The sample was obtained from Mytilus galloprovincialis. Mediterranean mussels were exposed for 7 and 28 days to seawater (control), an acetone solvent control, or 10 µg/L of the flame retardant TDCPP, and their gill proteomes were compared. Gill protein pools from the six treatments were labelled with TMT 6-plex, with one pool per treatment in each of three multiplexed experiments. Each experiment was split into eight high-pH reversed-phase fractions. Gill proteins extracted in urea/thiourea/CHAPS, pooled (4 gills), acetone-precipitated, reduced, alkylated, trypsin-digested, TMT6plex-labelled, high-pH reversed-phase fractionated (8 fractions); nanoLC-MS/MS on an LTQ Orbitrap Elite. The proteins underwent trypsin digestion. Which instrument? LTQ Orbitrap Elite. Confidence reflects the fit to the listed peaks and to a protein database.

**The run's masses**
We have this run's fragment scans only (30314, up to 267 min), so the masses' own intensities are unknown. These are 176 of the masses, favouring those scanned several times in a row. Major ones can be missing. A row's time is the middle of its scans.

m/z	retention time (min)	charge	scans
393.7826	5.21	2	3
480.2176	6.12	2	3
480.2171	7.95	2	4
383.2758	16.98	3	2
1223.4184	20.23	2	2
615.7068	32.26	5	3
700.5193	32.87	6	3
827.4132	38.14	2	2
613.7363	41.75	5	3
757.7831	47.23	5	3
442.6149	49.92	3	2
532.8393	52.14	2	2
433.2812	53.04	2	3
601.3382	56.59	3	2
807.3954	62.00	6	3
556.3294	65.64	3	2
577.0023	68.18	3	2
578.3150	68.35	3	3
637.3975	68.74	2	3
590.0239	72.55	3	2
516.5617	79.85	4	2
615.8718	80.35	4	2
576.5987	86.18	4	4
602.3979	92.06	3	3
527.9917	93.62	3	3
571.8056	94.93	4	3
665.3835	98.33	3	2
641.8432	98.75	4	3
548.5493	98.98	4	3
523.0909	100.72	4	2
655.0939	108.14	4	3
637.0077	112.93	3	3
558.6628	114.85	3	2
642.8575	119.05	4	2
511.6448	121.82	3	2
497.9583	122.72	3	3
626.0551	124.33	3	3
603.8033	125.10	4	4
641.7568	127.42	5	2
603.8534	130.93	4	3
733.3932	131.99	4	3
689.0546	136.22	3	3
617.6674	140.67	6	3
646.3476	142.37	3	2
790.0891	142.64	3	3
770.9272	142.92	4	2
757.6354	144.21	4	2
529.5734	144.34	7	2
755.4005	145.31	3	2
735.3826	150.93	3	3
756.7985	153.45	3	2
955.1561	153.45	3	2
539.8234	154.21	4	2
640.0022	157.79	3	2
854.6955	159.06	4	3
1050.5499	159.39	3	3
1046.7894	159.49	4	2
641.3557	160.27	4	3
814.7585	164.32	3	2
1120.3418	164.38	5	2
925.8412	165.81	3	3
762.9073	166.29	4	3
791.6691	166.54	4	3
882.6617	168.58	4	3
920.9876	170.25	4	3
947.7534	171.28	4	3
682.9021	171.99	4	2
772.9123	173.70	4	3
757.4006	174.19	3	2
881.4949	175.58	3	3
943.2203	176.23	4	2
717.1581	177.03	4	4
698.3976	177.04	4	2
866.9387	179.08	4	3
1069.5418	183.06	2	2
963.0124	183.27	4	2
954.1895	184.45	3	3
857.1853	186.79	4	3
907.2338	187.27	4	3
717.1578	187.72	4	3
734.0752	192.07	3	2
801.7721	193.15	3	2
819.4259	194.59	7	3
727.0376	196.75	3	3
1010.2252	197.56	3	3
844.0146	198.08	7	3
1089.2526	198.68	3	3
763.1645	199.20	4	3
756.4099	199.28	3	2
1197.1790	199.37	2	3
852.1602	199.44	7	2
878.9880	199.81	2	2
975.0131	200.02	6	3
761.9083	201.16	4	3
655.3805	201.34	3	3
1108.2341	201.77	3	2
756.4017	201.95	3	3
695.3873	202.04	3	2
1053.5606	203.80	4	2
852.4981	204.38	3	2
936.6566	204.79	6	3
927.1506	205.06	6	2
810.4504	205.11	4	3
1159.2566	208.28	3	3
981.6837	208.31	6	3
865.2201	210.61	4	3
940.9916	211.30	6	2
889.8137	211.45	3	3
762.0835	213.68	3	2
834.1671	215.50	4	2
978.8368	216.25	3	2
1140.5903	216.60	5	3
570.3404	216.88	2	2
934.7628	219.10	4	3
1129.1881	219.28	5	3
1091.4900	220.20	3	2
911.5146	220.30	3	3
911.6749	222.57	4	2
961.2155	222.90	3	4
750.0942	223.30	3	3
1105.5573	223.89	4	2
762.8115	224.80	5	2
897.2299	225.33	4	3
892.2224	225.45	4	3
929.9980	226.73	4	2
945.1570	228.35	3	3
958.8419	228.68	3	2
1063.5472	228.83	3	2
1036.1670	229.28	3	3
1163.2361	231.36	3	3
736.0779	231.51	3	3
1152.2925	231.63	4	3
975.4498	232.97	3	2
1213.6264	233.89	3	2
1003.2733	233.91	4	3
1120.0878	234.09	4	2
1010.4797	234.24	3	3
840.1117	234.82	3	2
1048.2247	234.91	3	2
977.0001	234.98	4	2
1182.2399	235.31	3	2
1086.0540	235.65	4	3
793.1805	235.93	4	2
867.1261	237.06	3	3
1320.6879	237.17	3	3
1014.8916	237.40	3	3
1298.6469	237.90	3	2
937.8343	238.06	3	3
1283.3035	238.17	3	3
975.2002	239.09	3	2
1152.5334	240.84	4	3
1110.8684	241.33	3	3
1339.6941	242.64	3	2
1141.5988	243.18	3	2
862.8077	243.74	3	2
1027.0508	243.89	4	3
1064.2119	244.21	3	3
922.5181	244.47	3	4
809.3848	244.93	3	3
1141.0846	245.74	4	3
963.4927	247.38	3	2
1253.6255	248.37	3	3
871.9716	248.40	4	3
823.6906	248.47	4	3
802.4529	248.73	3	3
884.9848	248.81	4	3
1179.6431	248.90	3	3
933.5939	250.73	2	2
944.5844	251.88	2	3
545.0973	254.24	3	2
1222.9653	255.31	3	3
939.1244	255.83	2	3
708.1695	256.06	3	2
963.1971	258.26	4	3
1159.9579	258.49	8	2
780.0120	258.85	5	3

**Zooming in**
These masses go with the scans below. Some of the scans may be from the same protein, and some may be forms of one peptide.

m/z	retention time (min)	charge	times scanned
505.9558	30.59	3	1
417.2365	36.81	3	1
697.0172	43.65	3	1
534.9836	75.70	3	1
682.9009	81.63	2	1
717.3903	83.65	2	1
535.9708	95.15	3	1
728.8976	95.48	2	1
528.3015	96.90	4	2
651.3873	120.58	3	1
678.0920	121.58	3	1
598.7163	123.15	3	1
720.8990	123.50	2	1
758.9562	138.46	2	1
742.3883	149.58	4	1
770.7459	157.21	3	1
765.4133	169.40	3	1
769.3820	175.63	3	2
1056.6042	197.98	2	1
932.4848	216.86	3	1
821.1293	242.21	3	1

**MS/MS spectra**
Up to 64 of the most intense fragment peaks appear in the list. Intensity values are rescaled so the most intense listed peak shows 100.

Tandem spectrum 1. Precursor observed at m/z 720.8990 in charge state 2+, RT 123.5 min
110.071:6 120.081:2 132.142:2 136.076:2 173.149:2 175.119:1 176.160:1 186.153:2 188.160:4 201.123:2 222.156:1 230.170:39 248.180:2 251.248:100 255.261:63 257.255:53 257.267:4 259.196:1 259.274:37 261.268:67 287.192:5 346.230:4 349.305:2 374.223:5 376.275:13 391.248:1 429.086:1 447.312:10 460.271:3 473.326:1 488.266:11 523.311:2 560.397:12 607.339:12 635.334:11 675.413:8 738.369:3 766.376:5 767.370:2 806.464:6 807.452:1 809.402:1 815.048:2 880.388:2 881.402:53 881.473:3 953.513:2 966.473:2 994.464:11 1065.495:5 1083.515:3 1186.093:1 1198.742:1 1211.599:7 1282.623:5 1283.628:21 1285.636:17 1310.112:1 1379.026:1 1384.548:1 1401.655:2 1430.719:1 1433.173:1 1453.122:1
Sequence: [TMT6plex]-GSNFMDIAK[TMT6plex]
Confidence in the match: 0.99
Marked peaks: {"b6": 881.402, "tag ion": 230.170, "y1": 376.275, "a4": 607.339, "y3": 560.397, "b4": 635.334, "b3": 488.266, "y2": 447.312, "y5": 806.464, "b5": 766.376, "b1": 287.192, "b2": 374.223, "a2": 346.230, "a3": 460.271, "Imm-F": 120.081, "a1": 259.196}

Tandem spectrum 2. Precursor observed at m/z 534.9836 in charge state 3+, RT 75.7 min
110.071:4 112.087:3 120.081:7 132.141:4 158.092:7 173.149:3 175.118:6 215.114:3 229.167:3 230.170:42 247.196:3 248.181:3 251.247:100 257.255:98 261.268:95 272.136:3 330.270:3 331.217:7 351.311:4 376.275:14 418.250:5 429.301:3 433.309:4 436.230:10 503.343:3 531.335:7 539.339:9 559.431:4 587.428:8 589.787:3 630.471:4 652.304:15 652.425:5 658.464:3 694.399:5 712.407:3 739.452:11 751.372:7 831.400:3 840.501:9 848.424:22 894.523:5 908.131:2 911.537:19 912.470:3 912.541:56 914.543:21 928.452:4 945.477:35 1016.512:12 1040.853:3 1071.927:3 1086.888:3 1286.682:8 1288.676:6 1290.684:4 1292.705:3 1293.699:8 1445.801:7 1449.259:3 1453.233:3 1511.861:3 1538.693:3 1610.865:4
Sequence: [TMT6plex]-K[TMT6plex]APPVSEFGGR
Confidence in the match: 0.99
Marked peaks: {"tag ion": 230.170, "y9": 945.477, "y8": 848.424, "y6": 652.304, "y10": 1016.512, "y4": 436.230, "b1": 587.428, "y7": 751.372, "y1-NH3": 158.092, "Imm-F": 120.081, "y1": 175.118, "a1": 559.431, "a2": 630.471, "y9-NH3": 928.452, "b2": 658.464, "Imm-R-NH3": 112.087, "y8-NH3": 831.400, "y3-NH3": 272.136, "y2-NH3": 215.114}

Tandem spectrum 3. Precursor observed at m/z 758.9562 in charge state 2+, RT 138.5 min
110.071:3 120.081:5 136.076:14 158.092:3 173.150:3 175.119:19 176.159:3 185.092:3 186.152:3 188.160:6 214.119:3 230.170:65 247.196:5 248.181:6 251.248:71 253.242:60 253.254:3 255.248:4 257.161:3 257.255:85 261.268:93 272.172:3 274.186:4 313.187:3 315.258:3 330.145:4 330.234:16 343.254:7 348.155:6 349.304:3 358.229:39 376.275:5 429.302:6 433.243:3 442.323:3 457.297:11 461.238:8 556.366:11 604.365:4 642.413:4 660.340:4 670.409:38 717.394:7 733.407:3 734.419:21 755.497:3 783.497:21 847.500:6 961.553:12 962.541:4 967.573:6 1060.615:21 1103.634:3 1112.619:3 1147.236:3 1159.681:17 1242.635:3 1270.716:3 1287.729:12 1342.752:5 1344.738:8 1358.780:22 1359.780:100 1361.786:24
Sequence: [TMT6plex]-QVVNIPSYIVR
Confidence in the match: 0.99
Marked peaks: {"tag ion": 230.170, "b1": 358.229, "b4": 670.409, "y6": 734.419, "y9": 1060.615, "b5": 783.497, "y1": 175.119, "y10": 1159.681, "a1": 330.234, "Imm-Y": 136.076, "y8": 961.553, "b3": 556.366, "b2": 457.297, "IPSY internal": 461.238, "y6-NH3": 717.394, "PSY internal": 348.155, "y7": 847.500, "b7": 967.573, "a2": 429.302, "PSY-H2O internal": 330.145, "a4": 642.413, "y2": 274.186, "VVN internal": 313.187, "a5": 755.497, "b8-H2O": 1112.619, "y2-NH3": 257.161, "y1-NH3": 158.092}

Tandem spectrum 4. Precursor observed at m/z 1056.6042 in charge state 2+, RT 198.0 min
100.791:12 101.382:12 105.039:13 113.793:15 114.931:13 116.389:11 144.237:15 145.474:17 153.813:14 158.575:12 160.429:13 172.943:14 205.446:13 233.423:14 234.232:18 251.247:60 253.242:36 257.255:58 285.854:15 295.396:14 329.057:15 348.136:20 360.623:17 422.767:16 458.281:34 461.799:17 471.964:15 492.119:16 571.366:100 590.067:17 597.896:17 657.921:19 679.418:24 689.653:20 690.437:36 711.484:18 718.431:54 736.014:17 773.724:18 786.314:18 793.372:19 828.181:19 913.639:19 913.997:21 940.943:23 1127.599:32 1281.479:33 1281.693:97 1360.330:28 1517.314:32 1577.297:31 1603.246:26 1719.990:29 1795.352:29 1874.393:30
Sequence: [TMT6plex]-DLLFIPGGYLDTTTK[TMT6plex]
Confidence in the match: 0.60
Marked peaks: {"b3": 571.366, "y10": 1281.693, "b4": 718.431, "a4": 690.437, "b2": 458.281, "y8": 1127.599, "y4": 679.418}

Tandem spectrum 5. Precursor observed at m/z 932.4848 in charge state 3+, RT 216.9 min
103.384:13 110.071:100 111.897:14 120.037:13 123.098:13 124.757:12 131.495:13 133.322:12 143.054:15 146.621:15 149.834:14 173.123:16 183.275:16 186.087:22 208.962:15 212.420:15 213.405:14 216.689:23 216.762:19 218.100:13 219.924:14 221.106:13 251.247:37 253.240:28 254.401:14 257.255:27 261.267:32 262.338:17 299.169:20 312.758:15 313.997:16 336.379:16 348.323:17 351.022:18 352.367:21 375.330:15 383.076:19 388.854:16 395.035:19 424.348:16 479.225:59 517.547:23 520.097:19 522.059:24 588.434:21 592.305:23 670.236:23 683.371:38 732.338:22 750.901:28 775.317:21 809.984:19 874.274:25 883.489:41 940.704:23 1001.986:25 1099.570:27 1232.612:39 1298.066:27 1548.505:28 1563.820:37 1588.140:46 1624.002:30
Sequence: [Acetyl]-AEVHIIGQILGADGFPDHSLFC[Carbamidomethyl]K[TMT6plex]
Confidence in the match: 0.60
Marked peaks: {"Imm-H": 110.071, "b4": 479.225, "y5": 883.489, "y8": 1232.612, "y3": 683.371, "b15": 1563.820, "b5": 592.305, "IGQ internal": 299.169}

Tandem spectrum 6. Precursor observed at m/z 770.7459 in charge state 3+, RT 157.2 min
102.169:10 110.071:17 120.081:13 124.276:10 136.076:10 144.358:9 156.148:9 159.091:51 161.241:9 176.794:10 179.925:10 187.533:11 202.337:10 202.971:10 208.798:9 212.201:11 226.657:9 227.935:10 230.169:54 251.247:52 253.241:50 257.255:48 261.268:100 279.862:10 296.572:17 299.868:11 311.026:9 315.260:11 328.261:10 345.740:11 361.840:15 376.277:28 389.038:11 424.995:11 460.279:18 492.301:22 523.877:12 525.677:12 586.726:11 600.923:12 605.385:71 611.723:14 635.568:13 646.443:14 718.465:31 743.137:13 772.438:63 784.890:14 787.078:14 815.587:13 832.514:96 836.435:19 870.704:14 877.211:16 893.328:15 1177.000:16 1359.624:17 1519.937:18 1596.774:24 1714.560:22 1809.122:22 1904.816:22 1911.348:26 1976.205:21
Sequence: [TMT6plex]-YVLINWQGEAAPESM[Oxidation]K[TMT6plex]
Confidence in the match: 0.90
Marked peaks: {"b5": 832.514, "b3": 605.385, "y5-CH4SO": 772.438, "tag ion": 230.169, "Imm-W": 159.091, "b4": 718.465, "y1": 376.277, "b2": 492.301, "y5": 836.435, "Imm-Y": 136.076}

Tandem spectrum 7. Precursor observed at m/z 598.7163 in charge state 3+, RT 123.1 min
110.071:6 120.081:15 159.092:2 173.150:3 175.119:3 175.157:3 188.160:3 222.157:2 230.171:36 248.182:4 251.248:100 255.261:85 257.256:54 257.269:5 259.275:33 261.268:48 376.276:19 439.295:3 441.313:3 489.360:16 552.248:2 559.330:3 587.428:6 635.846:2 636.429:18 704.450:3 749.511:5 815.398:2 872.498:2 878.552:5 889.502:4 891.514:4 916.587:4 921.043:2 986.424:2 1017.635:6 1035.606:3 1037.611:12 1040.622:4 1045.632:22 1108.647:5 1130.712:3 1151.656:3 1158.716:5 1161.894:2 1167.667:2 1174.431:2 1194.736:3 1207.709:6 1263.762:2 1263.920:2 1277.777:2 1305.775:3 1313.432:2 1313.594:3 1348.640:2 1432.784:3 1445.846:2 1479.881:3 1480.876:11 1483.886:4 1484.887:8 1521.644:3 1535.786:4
Sequence: [TMT6plex]-K[TMT6plex]VTEEIFLK[TMT6plex]
Confidence in the match: 0.99
Marked peaks: {"tag ion": 230.171, "b5": 1045.632, "y1": 376.276, "y3": 636.429, "y2": 489.360, "Imm-F": 120.081, "a5": 1017.635, "y8": 1207.709, "b1": 587.428, "b6": 1158.716, "y5": 878.552, "y7": 1108.647, "y4": 749.511, "b4": 916.587, "a6": 1130.712, "b7": 1305.775}

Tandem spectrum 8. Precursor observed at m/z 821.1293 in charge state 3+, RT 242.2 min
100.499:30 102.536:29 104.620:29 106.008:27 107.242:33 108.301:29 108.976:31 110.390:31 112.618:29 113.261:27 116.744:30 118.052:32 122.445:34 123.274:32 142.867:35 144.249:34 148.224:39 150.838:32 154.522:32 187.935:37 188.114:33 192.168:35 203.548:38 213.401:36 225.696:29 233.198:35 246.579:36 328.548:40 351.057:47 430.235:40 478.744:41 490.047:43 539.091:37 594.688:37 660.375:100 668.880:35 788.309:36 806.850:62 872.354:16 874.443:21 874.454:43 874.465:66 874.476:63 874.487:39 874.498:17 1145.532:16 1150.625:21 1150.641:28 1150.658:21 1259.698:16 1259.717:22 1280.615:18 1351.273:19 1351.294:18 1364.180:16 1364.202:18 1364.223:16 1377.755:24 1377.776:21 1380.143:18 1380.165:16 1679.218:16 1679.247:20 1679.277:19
Sequence: [TMT6plex]-TLESVDPIGGLTTFDILTAIR
Confidence in the match: 0.55
Marked peaks: {"b4": 660.375, "b6": 874.476, "y10": 1150.641, "y13": 1377.776}

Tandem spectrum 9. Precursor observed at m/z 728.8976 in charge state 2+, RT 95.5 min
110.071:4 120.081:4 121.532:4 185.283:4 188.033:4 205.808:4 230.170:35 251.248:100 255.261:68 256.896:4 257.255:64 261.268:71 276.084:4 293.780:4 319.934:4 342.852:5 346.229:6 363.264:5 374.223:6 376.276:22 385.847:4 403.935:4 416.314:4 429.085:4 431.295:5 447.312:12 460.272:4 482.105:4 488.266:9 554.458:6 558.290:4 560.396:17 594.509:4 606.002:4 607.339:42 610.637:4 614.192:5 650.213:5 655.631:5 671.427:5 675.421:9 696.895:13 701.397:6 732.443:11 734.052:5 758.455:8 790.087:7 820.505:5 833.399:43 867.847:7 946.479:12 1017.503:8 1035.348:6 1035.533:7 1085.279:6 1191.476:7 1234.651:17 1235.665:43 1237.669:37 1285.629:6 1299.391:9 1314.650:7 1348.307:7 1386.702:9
Relative to scan 1, this peptide measures about 16.00 Da heavier. The peaks in common include that scan's b2, b3, y1, y2 and y3.
Sequence: [TMT6plex]-GSNFM[Oxidation]DIAK[TMT6plex]
Confidence in the match: 0.90
Marked peaks: {"b6-CH4SO": 833.399, "tag ion": 230.170, "y1": 376.276, "y3": 560.396, "p-CH4SO^2": 696.895, "b7-CH4SO": 946.479, "y2": 447.312, "y4": 675.421, "b3": 488.266, "y5-CH4SO": 758.455, "b2": 374.223, "a2": 346.229, "Imm-F": 120.081, "a3": 460.272}

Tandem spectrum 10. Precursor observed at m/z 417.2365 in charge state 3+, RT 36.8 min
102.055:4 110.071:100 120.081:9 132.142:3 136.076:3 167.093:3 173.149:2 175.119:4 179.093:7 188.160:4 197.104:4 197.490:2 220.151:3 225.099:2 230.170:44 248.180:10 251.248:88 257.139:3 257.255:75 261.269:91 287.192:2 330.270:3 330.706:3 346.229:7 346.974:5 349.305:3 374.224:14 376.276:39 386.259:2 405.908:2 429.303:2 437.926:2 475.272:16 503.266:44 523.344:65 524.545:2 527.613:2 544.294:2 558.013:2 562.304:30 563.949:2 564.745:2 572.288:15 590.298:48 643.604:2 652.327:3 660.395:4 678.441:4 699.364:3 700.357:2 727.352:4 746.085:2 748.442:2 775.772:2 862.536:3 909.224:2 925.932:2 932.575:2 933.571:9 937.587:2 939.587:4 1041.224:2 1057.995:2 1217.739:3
Sequence: [TMT6plex]-GSESHFK[TMT6plex]
Confidence in the match: 0.99
Marked peaks: {"Imm-H": 110.071, "y2": 523.344, "b4": 590.298, "b3": 503.266, "tag ion": 230.170, "y1": 376.276, "a4": 562.304, "a3": 475.272, "b4-H2O": 572.288, "b2": 374.224, "Imm-F": 120.081, "a2": 346.229, "b5": 727.352, "Imm-E": 102.055, "SH-CO internal": 197.104, "a5": 699.364, "y3^2": 330.706, "b1": 287.192, "SH internal": 225.099}

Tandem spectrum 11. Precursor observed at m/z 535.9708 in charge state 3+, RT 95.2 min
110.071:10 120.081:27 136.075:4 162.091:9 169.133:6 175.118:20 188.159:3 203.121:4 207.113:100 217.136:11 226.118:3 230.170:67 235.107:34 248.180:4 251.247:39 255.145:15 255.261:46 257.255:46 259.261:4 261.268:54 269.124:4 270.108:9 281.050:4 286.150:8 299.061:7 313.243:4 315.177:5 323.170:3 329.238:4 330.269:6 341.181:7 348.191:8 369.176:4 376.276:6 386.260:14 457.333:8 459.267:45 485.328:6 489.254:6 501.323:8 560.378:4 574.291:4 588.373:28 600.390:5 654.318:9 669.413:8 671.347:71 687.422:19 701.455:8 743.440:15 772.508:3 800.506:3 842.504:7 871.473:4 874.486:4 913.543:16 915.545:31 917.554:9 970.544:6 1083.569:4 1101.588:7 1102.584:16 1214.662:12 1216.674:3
Sequence: SFIMVK[TMT6plex]PDGVQR
Confidence in the match: 0.99
Marked peaks: {"a2": 207.113, "y6": 671.347, "tag ion": 230.170, "y4": 459.267, "b2": 235.107, "MVK[TMT6plex] internal": 588.373, "Imm-F": 120.081, "y1": 175.118, "PDG internal": 270.108, "y6-NH3": 654.318, "b6-H2O": 917.554, "y2-NH3": 286.150, "VK[TMT6plex]PD internal": 669.413, "b3": 348.191, "IMVK[TMT6plex] internal": 701.455, "y5": 574.291, "PDGV internal": 369.176}

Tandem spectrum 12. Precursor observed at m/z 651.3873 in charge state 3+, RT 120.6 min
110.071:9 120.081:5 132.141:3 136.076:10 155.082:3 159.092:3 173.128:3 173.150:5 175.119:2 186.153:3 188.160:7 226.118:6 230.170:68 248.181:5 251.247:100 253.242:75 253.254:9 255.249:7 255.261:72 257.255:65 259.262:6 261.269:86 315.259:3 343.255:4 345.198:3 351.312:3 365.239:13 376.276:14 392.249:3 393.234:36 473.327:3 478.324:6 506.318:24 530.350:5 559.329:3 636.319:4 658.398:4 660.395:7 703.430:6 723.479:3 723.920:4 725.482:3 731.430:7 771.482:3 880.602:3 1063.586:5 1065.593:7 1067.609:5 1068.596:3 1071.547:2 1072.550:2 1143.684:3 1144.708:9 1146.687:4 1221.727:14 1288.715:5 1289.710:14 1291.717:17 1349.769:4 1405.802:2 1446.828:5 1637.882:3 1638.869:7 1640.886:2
Sequence: [TMT6plex]-YLPGAPEDFK[TMT6plex]K[TMT6plex]
Confidence in the match: 0.99
Marked peaks: {"tag ion": 230.170, "b1": 393.234, "b2": 506.318, "y1": 376.276, "y6": 1221.727, "a1": 365.239, "Imm-Y": 136.076, "b5": 731.430, "b4": 660.395, "a2": 478.324, "a5": 703.430, "Imm-F": 120.081, "y9": 1446.828, "y9^2": 723.920, "y3": 880.602, "b8": 1072.550}

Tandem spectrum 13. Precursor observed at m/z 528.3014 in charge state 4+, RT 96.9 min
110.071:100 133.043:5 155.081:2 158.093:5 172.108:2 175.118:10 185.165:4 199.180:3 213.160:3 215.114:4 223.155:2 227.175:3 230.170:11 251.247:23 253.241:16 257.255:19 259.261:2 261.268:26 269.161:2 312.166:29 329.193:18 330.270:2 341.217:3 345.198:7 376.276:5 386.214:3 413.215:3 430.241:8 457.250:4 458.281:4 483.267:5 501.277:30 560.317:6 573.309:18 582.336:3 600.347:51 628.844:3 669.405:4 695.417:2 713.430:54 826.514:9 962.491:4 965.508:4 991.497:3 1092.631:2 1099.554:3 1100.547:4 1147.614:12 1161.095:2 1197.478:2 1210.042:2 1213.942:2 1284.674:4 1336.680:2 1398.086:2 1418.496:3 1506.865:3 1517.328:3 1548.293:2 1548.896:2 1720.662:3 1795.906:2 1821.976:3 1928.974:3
Sequence: [TMT6plex]-DLDK[TMT6plex]GC[Carbamidomethyl]HLLVATPGR
Confidence in the match: 0.99
Marked peaks: {"Imm-H": 110.071, "y7": 713.430, "y6": 600.347, "y5": 501.277, "y3-NH3": 312.166, "y3": 329.193, "b3": 573.309, "b6": 1147.614, "tag ion": 230.170, "y1": 175.118, "y8": 826.514, "y4": 430.241, "b1": 345.198, "y5-H2O": 483.267, "Imm-C(cam)": 133.043, "y1-NH3": 158.093, "b7": 1284.674, "LV-CO internal": 185.165, "b2": 458.281, "y2-NH3": 215.114, "y6-H2O": 582.336, "LL-CO internal": 199.180, "LV internal": 213.160, "y4-NH3": 413.215, "LL internal": 227.175, "y7-H2O": 695.417, "PG internal": 155.081}

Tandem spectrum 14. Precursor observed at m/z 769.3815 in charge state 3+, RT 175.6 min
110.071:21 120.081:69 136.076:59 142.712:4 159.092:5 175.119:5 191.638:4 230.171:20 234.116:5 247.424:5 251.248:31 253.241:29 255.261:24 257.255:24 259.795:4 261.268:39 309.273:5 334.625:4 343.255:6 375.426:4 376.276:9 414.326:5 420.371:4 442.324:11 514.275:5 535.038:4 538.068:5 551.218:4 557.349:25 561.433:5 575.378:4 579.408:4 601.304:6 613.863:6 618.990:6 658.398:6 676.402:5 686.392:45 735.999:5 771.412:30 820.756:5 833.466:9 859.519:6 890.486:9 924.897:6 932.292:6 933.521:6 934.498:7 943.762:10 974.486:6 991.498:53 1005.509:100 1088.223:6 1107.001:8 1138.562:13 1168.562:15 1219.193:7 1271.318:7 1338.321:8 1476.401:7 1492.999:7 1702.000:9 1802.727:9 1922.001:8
Sequence: [TMT6plex]-LVDEFGDYFGYGISHTTR
Confidence in the match: 0.99
Marked peaks: {"b7": 1005.509, "Imm-F": 120.081, "Imm-Y": 136.076, "y9": 991.498, "b4": 686.392, "y7": 771.412, "b3": 557.349, "Imm-H": 110.071, "tag ion": 230.171, "b8": 1168.562, "y10": 1138.562, "b2": 442.324, "b5": 833.466, "b6": 890.486, "y5": 601.304, "a4": 658.398, "b1": 343.255, "y4": 514.275, "y1": 175.119, "a2": 414.326}

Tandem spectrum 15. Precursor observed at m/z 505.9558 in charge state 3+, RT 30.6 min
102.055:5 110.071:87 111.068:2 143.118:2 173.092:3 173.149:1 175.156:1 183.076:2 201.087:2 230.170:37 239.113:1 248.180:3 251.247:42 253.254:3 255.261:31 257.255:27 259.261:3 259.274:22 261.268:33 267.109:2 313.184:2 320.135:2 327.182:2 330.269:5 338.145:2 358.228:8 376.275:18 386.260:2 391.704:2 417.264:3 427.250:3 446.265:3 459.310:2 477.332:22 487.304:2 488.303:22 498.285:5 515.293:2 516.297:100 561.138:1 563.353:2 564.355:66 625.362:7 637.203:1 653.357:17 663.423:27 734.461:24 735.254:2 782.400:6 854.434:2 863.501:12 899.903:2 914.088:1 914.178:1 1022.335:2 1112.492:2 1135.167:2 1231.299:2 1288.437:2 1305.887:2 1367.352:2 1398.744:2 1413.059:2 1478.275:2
Sequence: [TMT6plex]-QSAHEAVSTK[TMT6plex]
Confidence in the match: 0.99
Marked peaks: {"b3": 516.297, "Imm-H": 110.071, "y3": 564.355, "tag ion": 230.170, "y4": 663.423, "y5": 734.461, "a3": 488.303, "y1": 376.275, "b4": 653.357, "y6": 863.501, "b1": 358.228, "a4": 625.362, "b5": 782.400, "Imm-E": 102.055, "b3-H2O": 498.285, "b2-H2O": 427.250, "a2": 417.264, "EA-CO internal": 173.092, "b5^2": 391.704, "AHE-H2O internal": 320.135, "b4^2": 327.182, "HE internal": 267.109, "y2-H2O": 459.310, "AHE internal": 338.145, "EA internal": 201.087, "EA-H2O internal": 183.076, "HE-CO internal": 239.113}

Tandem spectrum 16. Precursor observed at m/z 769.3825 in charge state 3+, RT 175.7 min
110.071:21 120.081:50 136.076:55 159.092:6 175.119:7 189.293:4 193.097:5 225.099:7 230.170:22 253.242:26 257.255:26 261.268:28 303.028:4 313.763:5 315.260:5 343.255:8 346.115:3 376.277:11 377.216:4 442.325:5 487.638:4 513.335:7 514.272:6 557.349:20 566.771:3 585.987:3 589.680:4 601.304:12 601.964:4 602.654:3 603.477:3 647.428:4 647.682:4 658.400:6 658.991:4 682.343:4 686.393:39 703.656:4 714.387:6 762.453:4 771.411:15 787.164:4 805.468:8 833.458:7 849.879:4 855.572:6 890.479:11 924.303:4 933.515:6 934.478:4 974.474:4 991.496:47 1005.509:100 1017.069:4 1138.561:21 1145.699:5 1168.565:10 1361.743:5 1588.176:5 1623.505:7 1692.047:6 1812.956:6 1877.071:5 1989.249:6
The same precursor as scan 14 and at about the same time. The peaks in common include that scan's b7, b8, y1, y4, y5, y7, y9 and y10.
Sequence: [TMT6plex]-LVDEFGDYFGYGISHTTR
Confidence in the match: 0.99
Marked peaks: {"b7": 1005.509, "Imm-Y": 136.076, "Imm-F": 120.081, "y9": 991.496, "b4": 686.393, "tag ion": 230.170, "Imm-H": 110.071, "y10": 1138.561, "b3": 557.349, "y7": 771.411, "y5": 601.304, "b6": 890.479, "b8": 1168.565, "a5": 805.468, "b1": 343.255, "b5": 833.458, "y1": 175.119, "SH internal": 225.099, "a4": 658.400, "y4": 514.272, "y6": 714.387, "b2": 442.325, "a1": 315.260, "y3": 377.216, "y9-NH3": 974.474, "y8": 934.478}

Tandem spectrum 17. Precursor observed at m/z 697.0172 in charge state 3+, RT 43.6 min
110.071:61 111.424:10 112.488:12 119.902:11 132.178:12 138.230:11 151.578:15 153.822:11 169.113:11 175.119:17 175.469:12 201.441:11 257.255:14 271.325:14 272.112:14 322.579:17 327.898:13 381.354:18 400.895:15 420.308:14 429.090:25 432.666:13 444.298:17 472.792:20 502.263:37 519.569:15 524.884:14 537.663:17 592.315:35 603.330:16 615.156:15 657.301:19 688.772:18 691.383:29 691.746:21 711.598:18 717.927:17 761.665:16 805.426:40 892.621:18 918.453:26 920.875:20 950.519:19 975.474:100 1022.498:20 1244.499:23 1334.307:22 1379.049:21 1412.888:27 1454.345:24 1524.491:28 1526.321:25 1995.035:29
Sequence: [TMT6plex]-SSTSVNATHGSVTEPTER
Confidence in the match: 0.90
Marked peaks: {"y9": 975.474, "Imm-H": 110.071, "b6": 805.426, "y4": 502.263, "b4": 592.315, "b5": 691.383, "y8": 918.453, "y1": 175.119}

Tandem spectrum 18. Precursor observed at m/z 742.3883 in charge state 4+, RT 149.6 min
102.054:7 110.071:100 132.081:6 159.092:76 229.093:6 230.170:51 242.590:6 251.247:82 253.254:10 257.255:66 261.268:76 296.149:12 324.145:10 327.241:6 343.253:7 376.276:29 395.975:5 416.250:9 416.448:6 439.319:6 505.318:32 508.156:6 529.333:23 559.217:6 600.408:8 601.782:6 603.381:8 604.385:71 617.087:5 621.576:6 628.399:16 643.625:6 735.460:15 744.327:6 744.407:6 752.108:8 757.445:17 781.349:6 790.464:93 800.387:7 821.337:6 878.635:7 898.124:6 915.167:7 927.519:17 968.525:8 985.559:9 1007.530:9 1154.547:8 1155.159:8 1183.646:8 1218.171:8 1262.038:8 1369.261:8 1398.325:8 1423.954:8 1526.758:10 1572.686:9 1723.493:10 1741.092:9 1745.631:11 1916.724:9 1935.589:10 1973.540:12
Sequence: [TMT6plex]-WIVEERPDGTNVNNWHWVEK[TMT6plex]
Confidence in the match: 0.99
Marked peaks: {"Imm-H": 110.071, "y4": 790.464, "Imm-W": 159.092, "y3": 604.385, "tag ion": 230.170, "y2": 505.318, "y1": 376.276, "b2": 529.333, "b4": 757.445, "y5": 927.519, "b3": 628.399, "WH-CO internal": 296.149, "WH internal": 324.145, "b1": 416.250, "a3": 600.408, "Imm-E": 102.054, "NN internal": 229.093}

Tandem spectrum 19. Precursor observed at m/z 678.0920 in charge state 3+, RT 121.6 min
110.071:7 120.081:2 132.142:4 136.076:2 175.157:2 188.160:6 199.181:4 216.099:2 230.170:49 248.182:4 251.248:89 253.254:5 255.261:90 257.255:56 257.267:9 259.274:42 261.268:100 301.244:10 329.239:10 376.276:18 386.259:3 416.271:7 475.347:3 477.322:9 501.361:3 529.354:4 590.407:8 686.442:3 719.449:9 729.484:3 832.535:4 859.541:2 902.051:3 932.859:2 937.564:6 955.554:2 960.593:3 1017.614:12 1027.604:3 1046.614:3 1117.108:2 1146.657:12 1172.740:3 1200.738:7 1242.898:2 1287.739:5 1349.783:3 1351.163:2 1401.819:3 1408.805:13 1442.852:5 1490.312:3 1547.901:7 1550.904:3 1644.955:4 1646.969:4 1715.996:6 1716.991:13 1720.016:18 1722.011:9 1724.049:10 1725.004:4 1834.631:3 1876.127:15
Sequence: [TMT6plex]-VSIK[TMT6plex]EGGALELTK[TMT6plex]
Confidence in the match: 0.99
Marked peaks: {"tag ion": 230.170, "y1": 376.276, "y9": 1146.657, "y8": 1017.614, "b1": 329.239, "a1": 301.244, "y2": 477.322, "y4": 719.449, "y3": 590.407, "b2": 416.271, "b8": 1200.738, "b10": 1442.852, "y5": 832.535, "b3": 529.354, "a8": 1172.740, "a3": 501.361, "y7": 960.593}

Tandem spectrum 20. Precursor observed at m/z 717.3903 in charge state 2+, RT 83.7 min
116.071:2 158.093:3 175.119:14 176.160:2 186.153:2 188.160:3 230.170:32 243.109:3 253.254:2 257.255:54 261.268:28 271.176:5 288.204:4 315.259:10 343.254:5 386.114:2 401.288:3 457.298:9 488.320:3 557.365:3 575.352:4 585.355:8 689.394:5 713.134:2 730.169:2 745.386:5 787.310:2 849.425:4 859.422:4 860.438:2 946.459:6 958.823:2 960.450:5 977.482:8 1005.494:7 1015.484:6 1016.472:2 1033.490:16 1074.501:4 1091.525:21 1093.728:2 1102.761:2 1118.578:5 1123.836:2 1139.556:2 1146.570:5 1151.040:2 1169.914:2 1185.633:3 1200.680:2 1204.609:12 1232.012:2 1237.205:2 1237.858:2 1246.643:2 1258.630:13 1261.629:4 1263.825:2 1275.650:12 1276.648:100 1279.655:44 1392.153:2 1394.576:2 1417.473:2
Sequence: [TMT6plex]-LNQC[Carbamidomethyl]NSSLIR
Confidence in the match: 0.99
Marked peaks: {"tag ion": 230.170, "y9": 1091.525, "b7": 1033.490, "y1": 175.119, "a1": 315.259, "b2": 457.298, "y8": 977.482, "b3": 585.355, "a7": 1005.494, "b6": 946.459, "b7-H2O": 1015.484, "a8": 1118.578, "y8-NH3": 960.450, "b8": 1146.570, "y2-NH3": 271.176, "b1": 343.254, "y6": 689.394, "b4": 745.386, "b5": 859.422, "y9-NH3": 1074.501, "y7": 849.425, "y5": 575.352, "y2": 288.204, "y1-NH3": 158.093, "y4": 488.320, "y3": 401.288, "a3": 557.365, "b7-NH3": 1016.472}

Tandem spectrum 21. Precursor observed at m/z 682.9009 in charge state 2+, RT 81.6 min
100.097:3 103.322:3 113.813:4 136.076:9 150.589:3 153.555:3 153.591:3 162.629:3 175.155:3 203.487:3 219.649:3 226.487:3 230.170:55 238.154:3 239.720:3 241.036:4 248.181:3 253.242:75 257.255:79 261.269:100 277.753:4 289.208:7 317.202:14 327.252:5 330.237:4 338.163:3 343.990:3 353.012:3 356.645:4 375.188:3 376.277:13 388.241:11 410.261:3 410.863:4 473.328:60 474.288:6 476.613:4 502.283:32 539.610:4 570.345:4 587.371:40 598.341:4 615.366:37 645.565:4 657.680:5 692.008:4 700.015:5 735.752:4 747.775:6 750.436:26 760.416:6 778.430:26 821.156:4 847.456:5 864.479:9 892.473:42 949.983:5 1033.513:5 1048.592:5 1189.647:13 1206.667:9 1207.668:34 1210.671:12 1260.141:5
Sequence: [TMT6plex]-SANLYNPK[TMT6plex]
Confidence in the match: 0.99
Marked peaks: {"y2": 473.328, "tag ion": 230.170, "b6": 892.473, "y3": 587.371, "b4": 615.366, "b3": 502.283, "y4": 750.436, "b5": 778.430, "b1": 317.202, "y1": 376.277, "b2": 388.241, "a6": 864.479, "Imm-Y": 136.076, "a1": 289.208, "b5-H2O": 760.416, "a3": 474.288, "y7": 1048.592, "b4-NH3": 598.341, "y3-NH3": 570.345}

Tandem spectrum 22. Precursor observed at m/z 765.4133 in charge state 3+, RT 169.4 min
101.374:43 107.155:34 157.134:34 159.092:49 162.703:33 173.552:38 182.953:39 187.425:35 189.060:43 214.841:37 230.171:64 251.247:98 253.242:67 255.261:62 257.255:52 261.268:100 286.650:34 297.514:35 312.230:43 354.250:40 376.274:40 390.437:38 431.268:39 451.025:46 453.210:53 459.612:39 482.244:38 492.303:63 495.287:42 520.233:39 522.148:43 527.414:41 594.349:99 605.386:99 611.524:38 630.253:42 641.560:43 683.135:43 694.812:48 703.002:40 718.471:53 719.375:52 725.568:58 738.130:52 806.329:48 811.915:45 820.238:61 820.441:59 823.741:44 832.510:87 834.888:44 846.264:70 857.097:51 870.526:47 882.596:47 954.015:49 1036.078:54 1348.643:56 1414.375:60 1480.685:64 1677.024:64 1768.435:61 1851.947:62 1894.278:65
Compared with scan 6, the neutral mass is about 16.00 Da lighter. Recurring here: scan 6's b2, b3, b4, b5 and y1. Shifted by that mass: scan 6's y5 to 820.441.
Sequence: [TMT6plex]-YVLINWQGEAAPESMK[TMT6plex]
Confidence in the match: 0.90
Marked peaks: {"y3": 594.349, "b3": 605.386, "b5": 832.510, "tag ion": 230.171, "b2": 492.303, "y5": 820.441, "b4": 718.471, "Imm-W": 159.092, "y1": 376.274}

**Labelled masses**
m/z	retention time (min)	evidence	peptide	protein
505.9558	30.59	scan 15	[TMT6plex]-QSAHEAVSTK[TMT6plex]	dynamin GTPase (A0A8B6E6Z9)
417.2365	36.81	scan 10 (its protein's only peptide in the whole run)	[TMT6plex]-GSESHFK[TMT6plex]	BolA protein (A0A8B6HJ40) (rests on one peptide)
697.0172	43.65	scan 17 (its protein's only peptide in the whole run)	[TMT6plex]-SSTSVNATHGSVTEPTER	Spermatogenesis-associated protein 7 (A0A8B6D7A4) (rests on one peptide)
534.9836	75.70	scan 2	[TMT6plex]-K[TMT6plex]APPVSEFGGR	Hydrocephalus-inducing protein (A0A8B6ER63)
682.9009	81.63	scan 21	[TMT6plex]-SANLYNPK[TMT6plex]	YTH domain-containing family protein (A0A8B6H3F8)
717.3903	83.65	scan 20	[TMT6plex]-LNQC[Carbamidomethyl]NSSLIR	Lipoxygenase (A0A8B6H5J0)
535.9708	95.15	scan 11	SFIMVK[TMT6plex]PDGVQR	Nucleoside diphosphate kinase (A0A8B6EKU7)
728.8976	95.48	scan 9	[TMT6plex]-GSNFM[Oxidation]DIAK[TMT6plex]	Solute carrier family 25 (Mitochondrial phosphate transporter), member 3 (A0A8B6FIW7)
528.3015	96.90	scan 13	[TMT6plex]-DLDK[TMT6plex]GC[Carbamidomethyl]HLLVATPGR	RNA helicase (A0A8B6C6W9)
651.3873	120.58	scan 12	[TMT6plex]-YLPGAPEDFK[TMT6plex]K[TMT6plex]	Hydrocephalus-inducing protein (A0A8B6ER63)
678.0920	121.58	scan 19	[TMT6plex]-VSIK[TMT6plex]EGGALELTK[TMT6plex]	Solute carrier family 25 (Mitochondrial phosphate transporter), member 3 (A0A8B6FIW7)
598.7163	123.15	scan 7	[TMT6plex]-K[TMT6plex]VTEEIFLK[TMT6plex]	Malic enzyme (A0A8B6DXM7)
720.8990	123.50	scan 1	[TMT6plex]-GSNFMDIAK[TMT6plex]	Solute carrier family 25 (Mitochondrial phosphate transporter), member 3 (A0A8B6FIW7)
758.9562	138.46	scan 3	[TMT6plex]-QVVNIPSYIVR	Small ribosomal subunit protein uS4 (A0A8B6H5I1)
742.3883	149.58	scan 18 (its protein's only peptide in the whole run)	[TMT6plex]-WIVEERPDGTNVNNWHWVEK[TMT6plex]	Activator of Hsp90 ATPase AHSA1-like N-terminal domain-containing protein (A0A8B6BMX6) (rests on one peptide)
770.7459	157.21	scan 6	[TMT6plex]-YVLINWQGEAAPESM[Oxidation]K[TMT6plex]	Drebrin-like protein (A0A8B6H197)
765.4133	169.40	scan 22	[TMT6plex]-YVLINWQGEAAPESMK[TMT6plex]	Drebrin-like protein (A0A8B6H197)
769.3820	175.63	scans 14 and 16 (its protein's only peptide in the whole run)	[TMT6plex]-LVDEFGDYFGYGISHTTR	Guanylate kinase-like domain-containing protein (A0A8B6F3U8) (rests on one peptide)
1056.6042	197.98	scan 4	[TMT6plex]-DLLFIPGGYLDTTTK[TMT6plex] (uncertain)	Lipoxygenase (A0A8B6H5J0), if the peptide is right
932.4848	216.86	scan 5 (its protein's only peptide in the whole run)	[Acetyl]-AEVHIIGQILGADGFPDHSLFC[Carbamidomethyl]K[TMT6plex] (uncertain)	B9 domain-containing protein 2 (A0A8B6H6W5), if the peptide is right (rests on one peptide)
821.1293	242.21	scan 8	[TMT6plex]-TLESVDPIGGLTTFDILTAIR (uncertain)	dynamin GTPase (A0A8B6E6Z9), if the peptide is right

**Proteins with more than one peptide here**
- Scans 1, 9 and 19: 2 peptides of Solute carrier family 25 (Mitochondrial phosphate transporter), member 3 (MGAL_10B006256, A0A8B6FIW7). These scans cover residues 135-147 and 322-330 of its 386 residues.
- Scans 2 and 12: 2 peptides of Hydrocephalus-inducing protein (MGAL_10B001985, A0A8B6ER63). These scans cover residues 1512-1522 and 2676-2686 of its 3293 residues.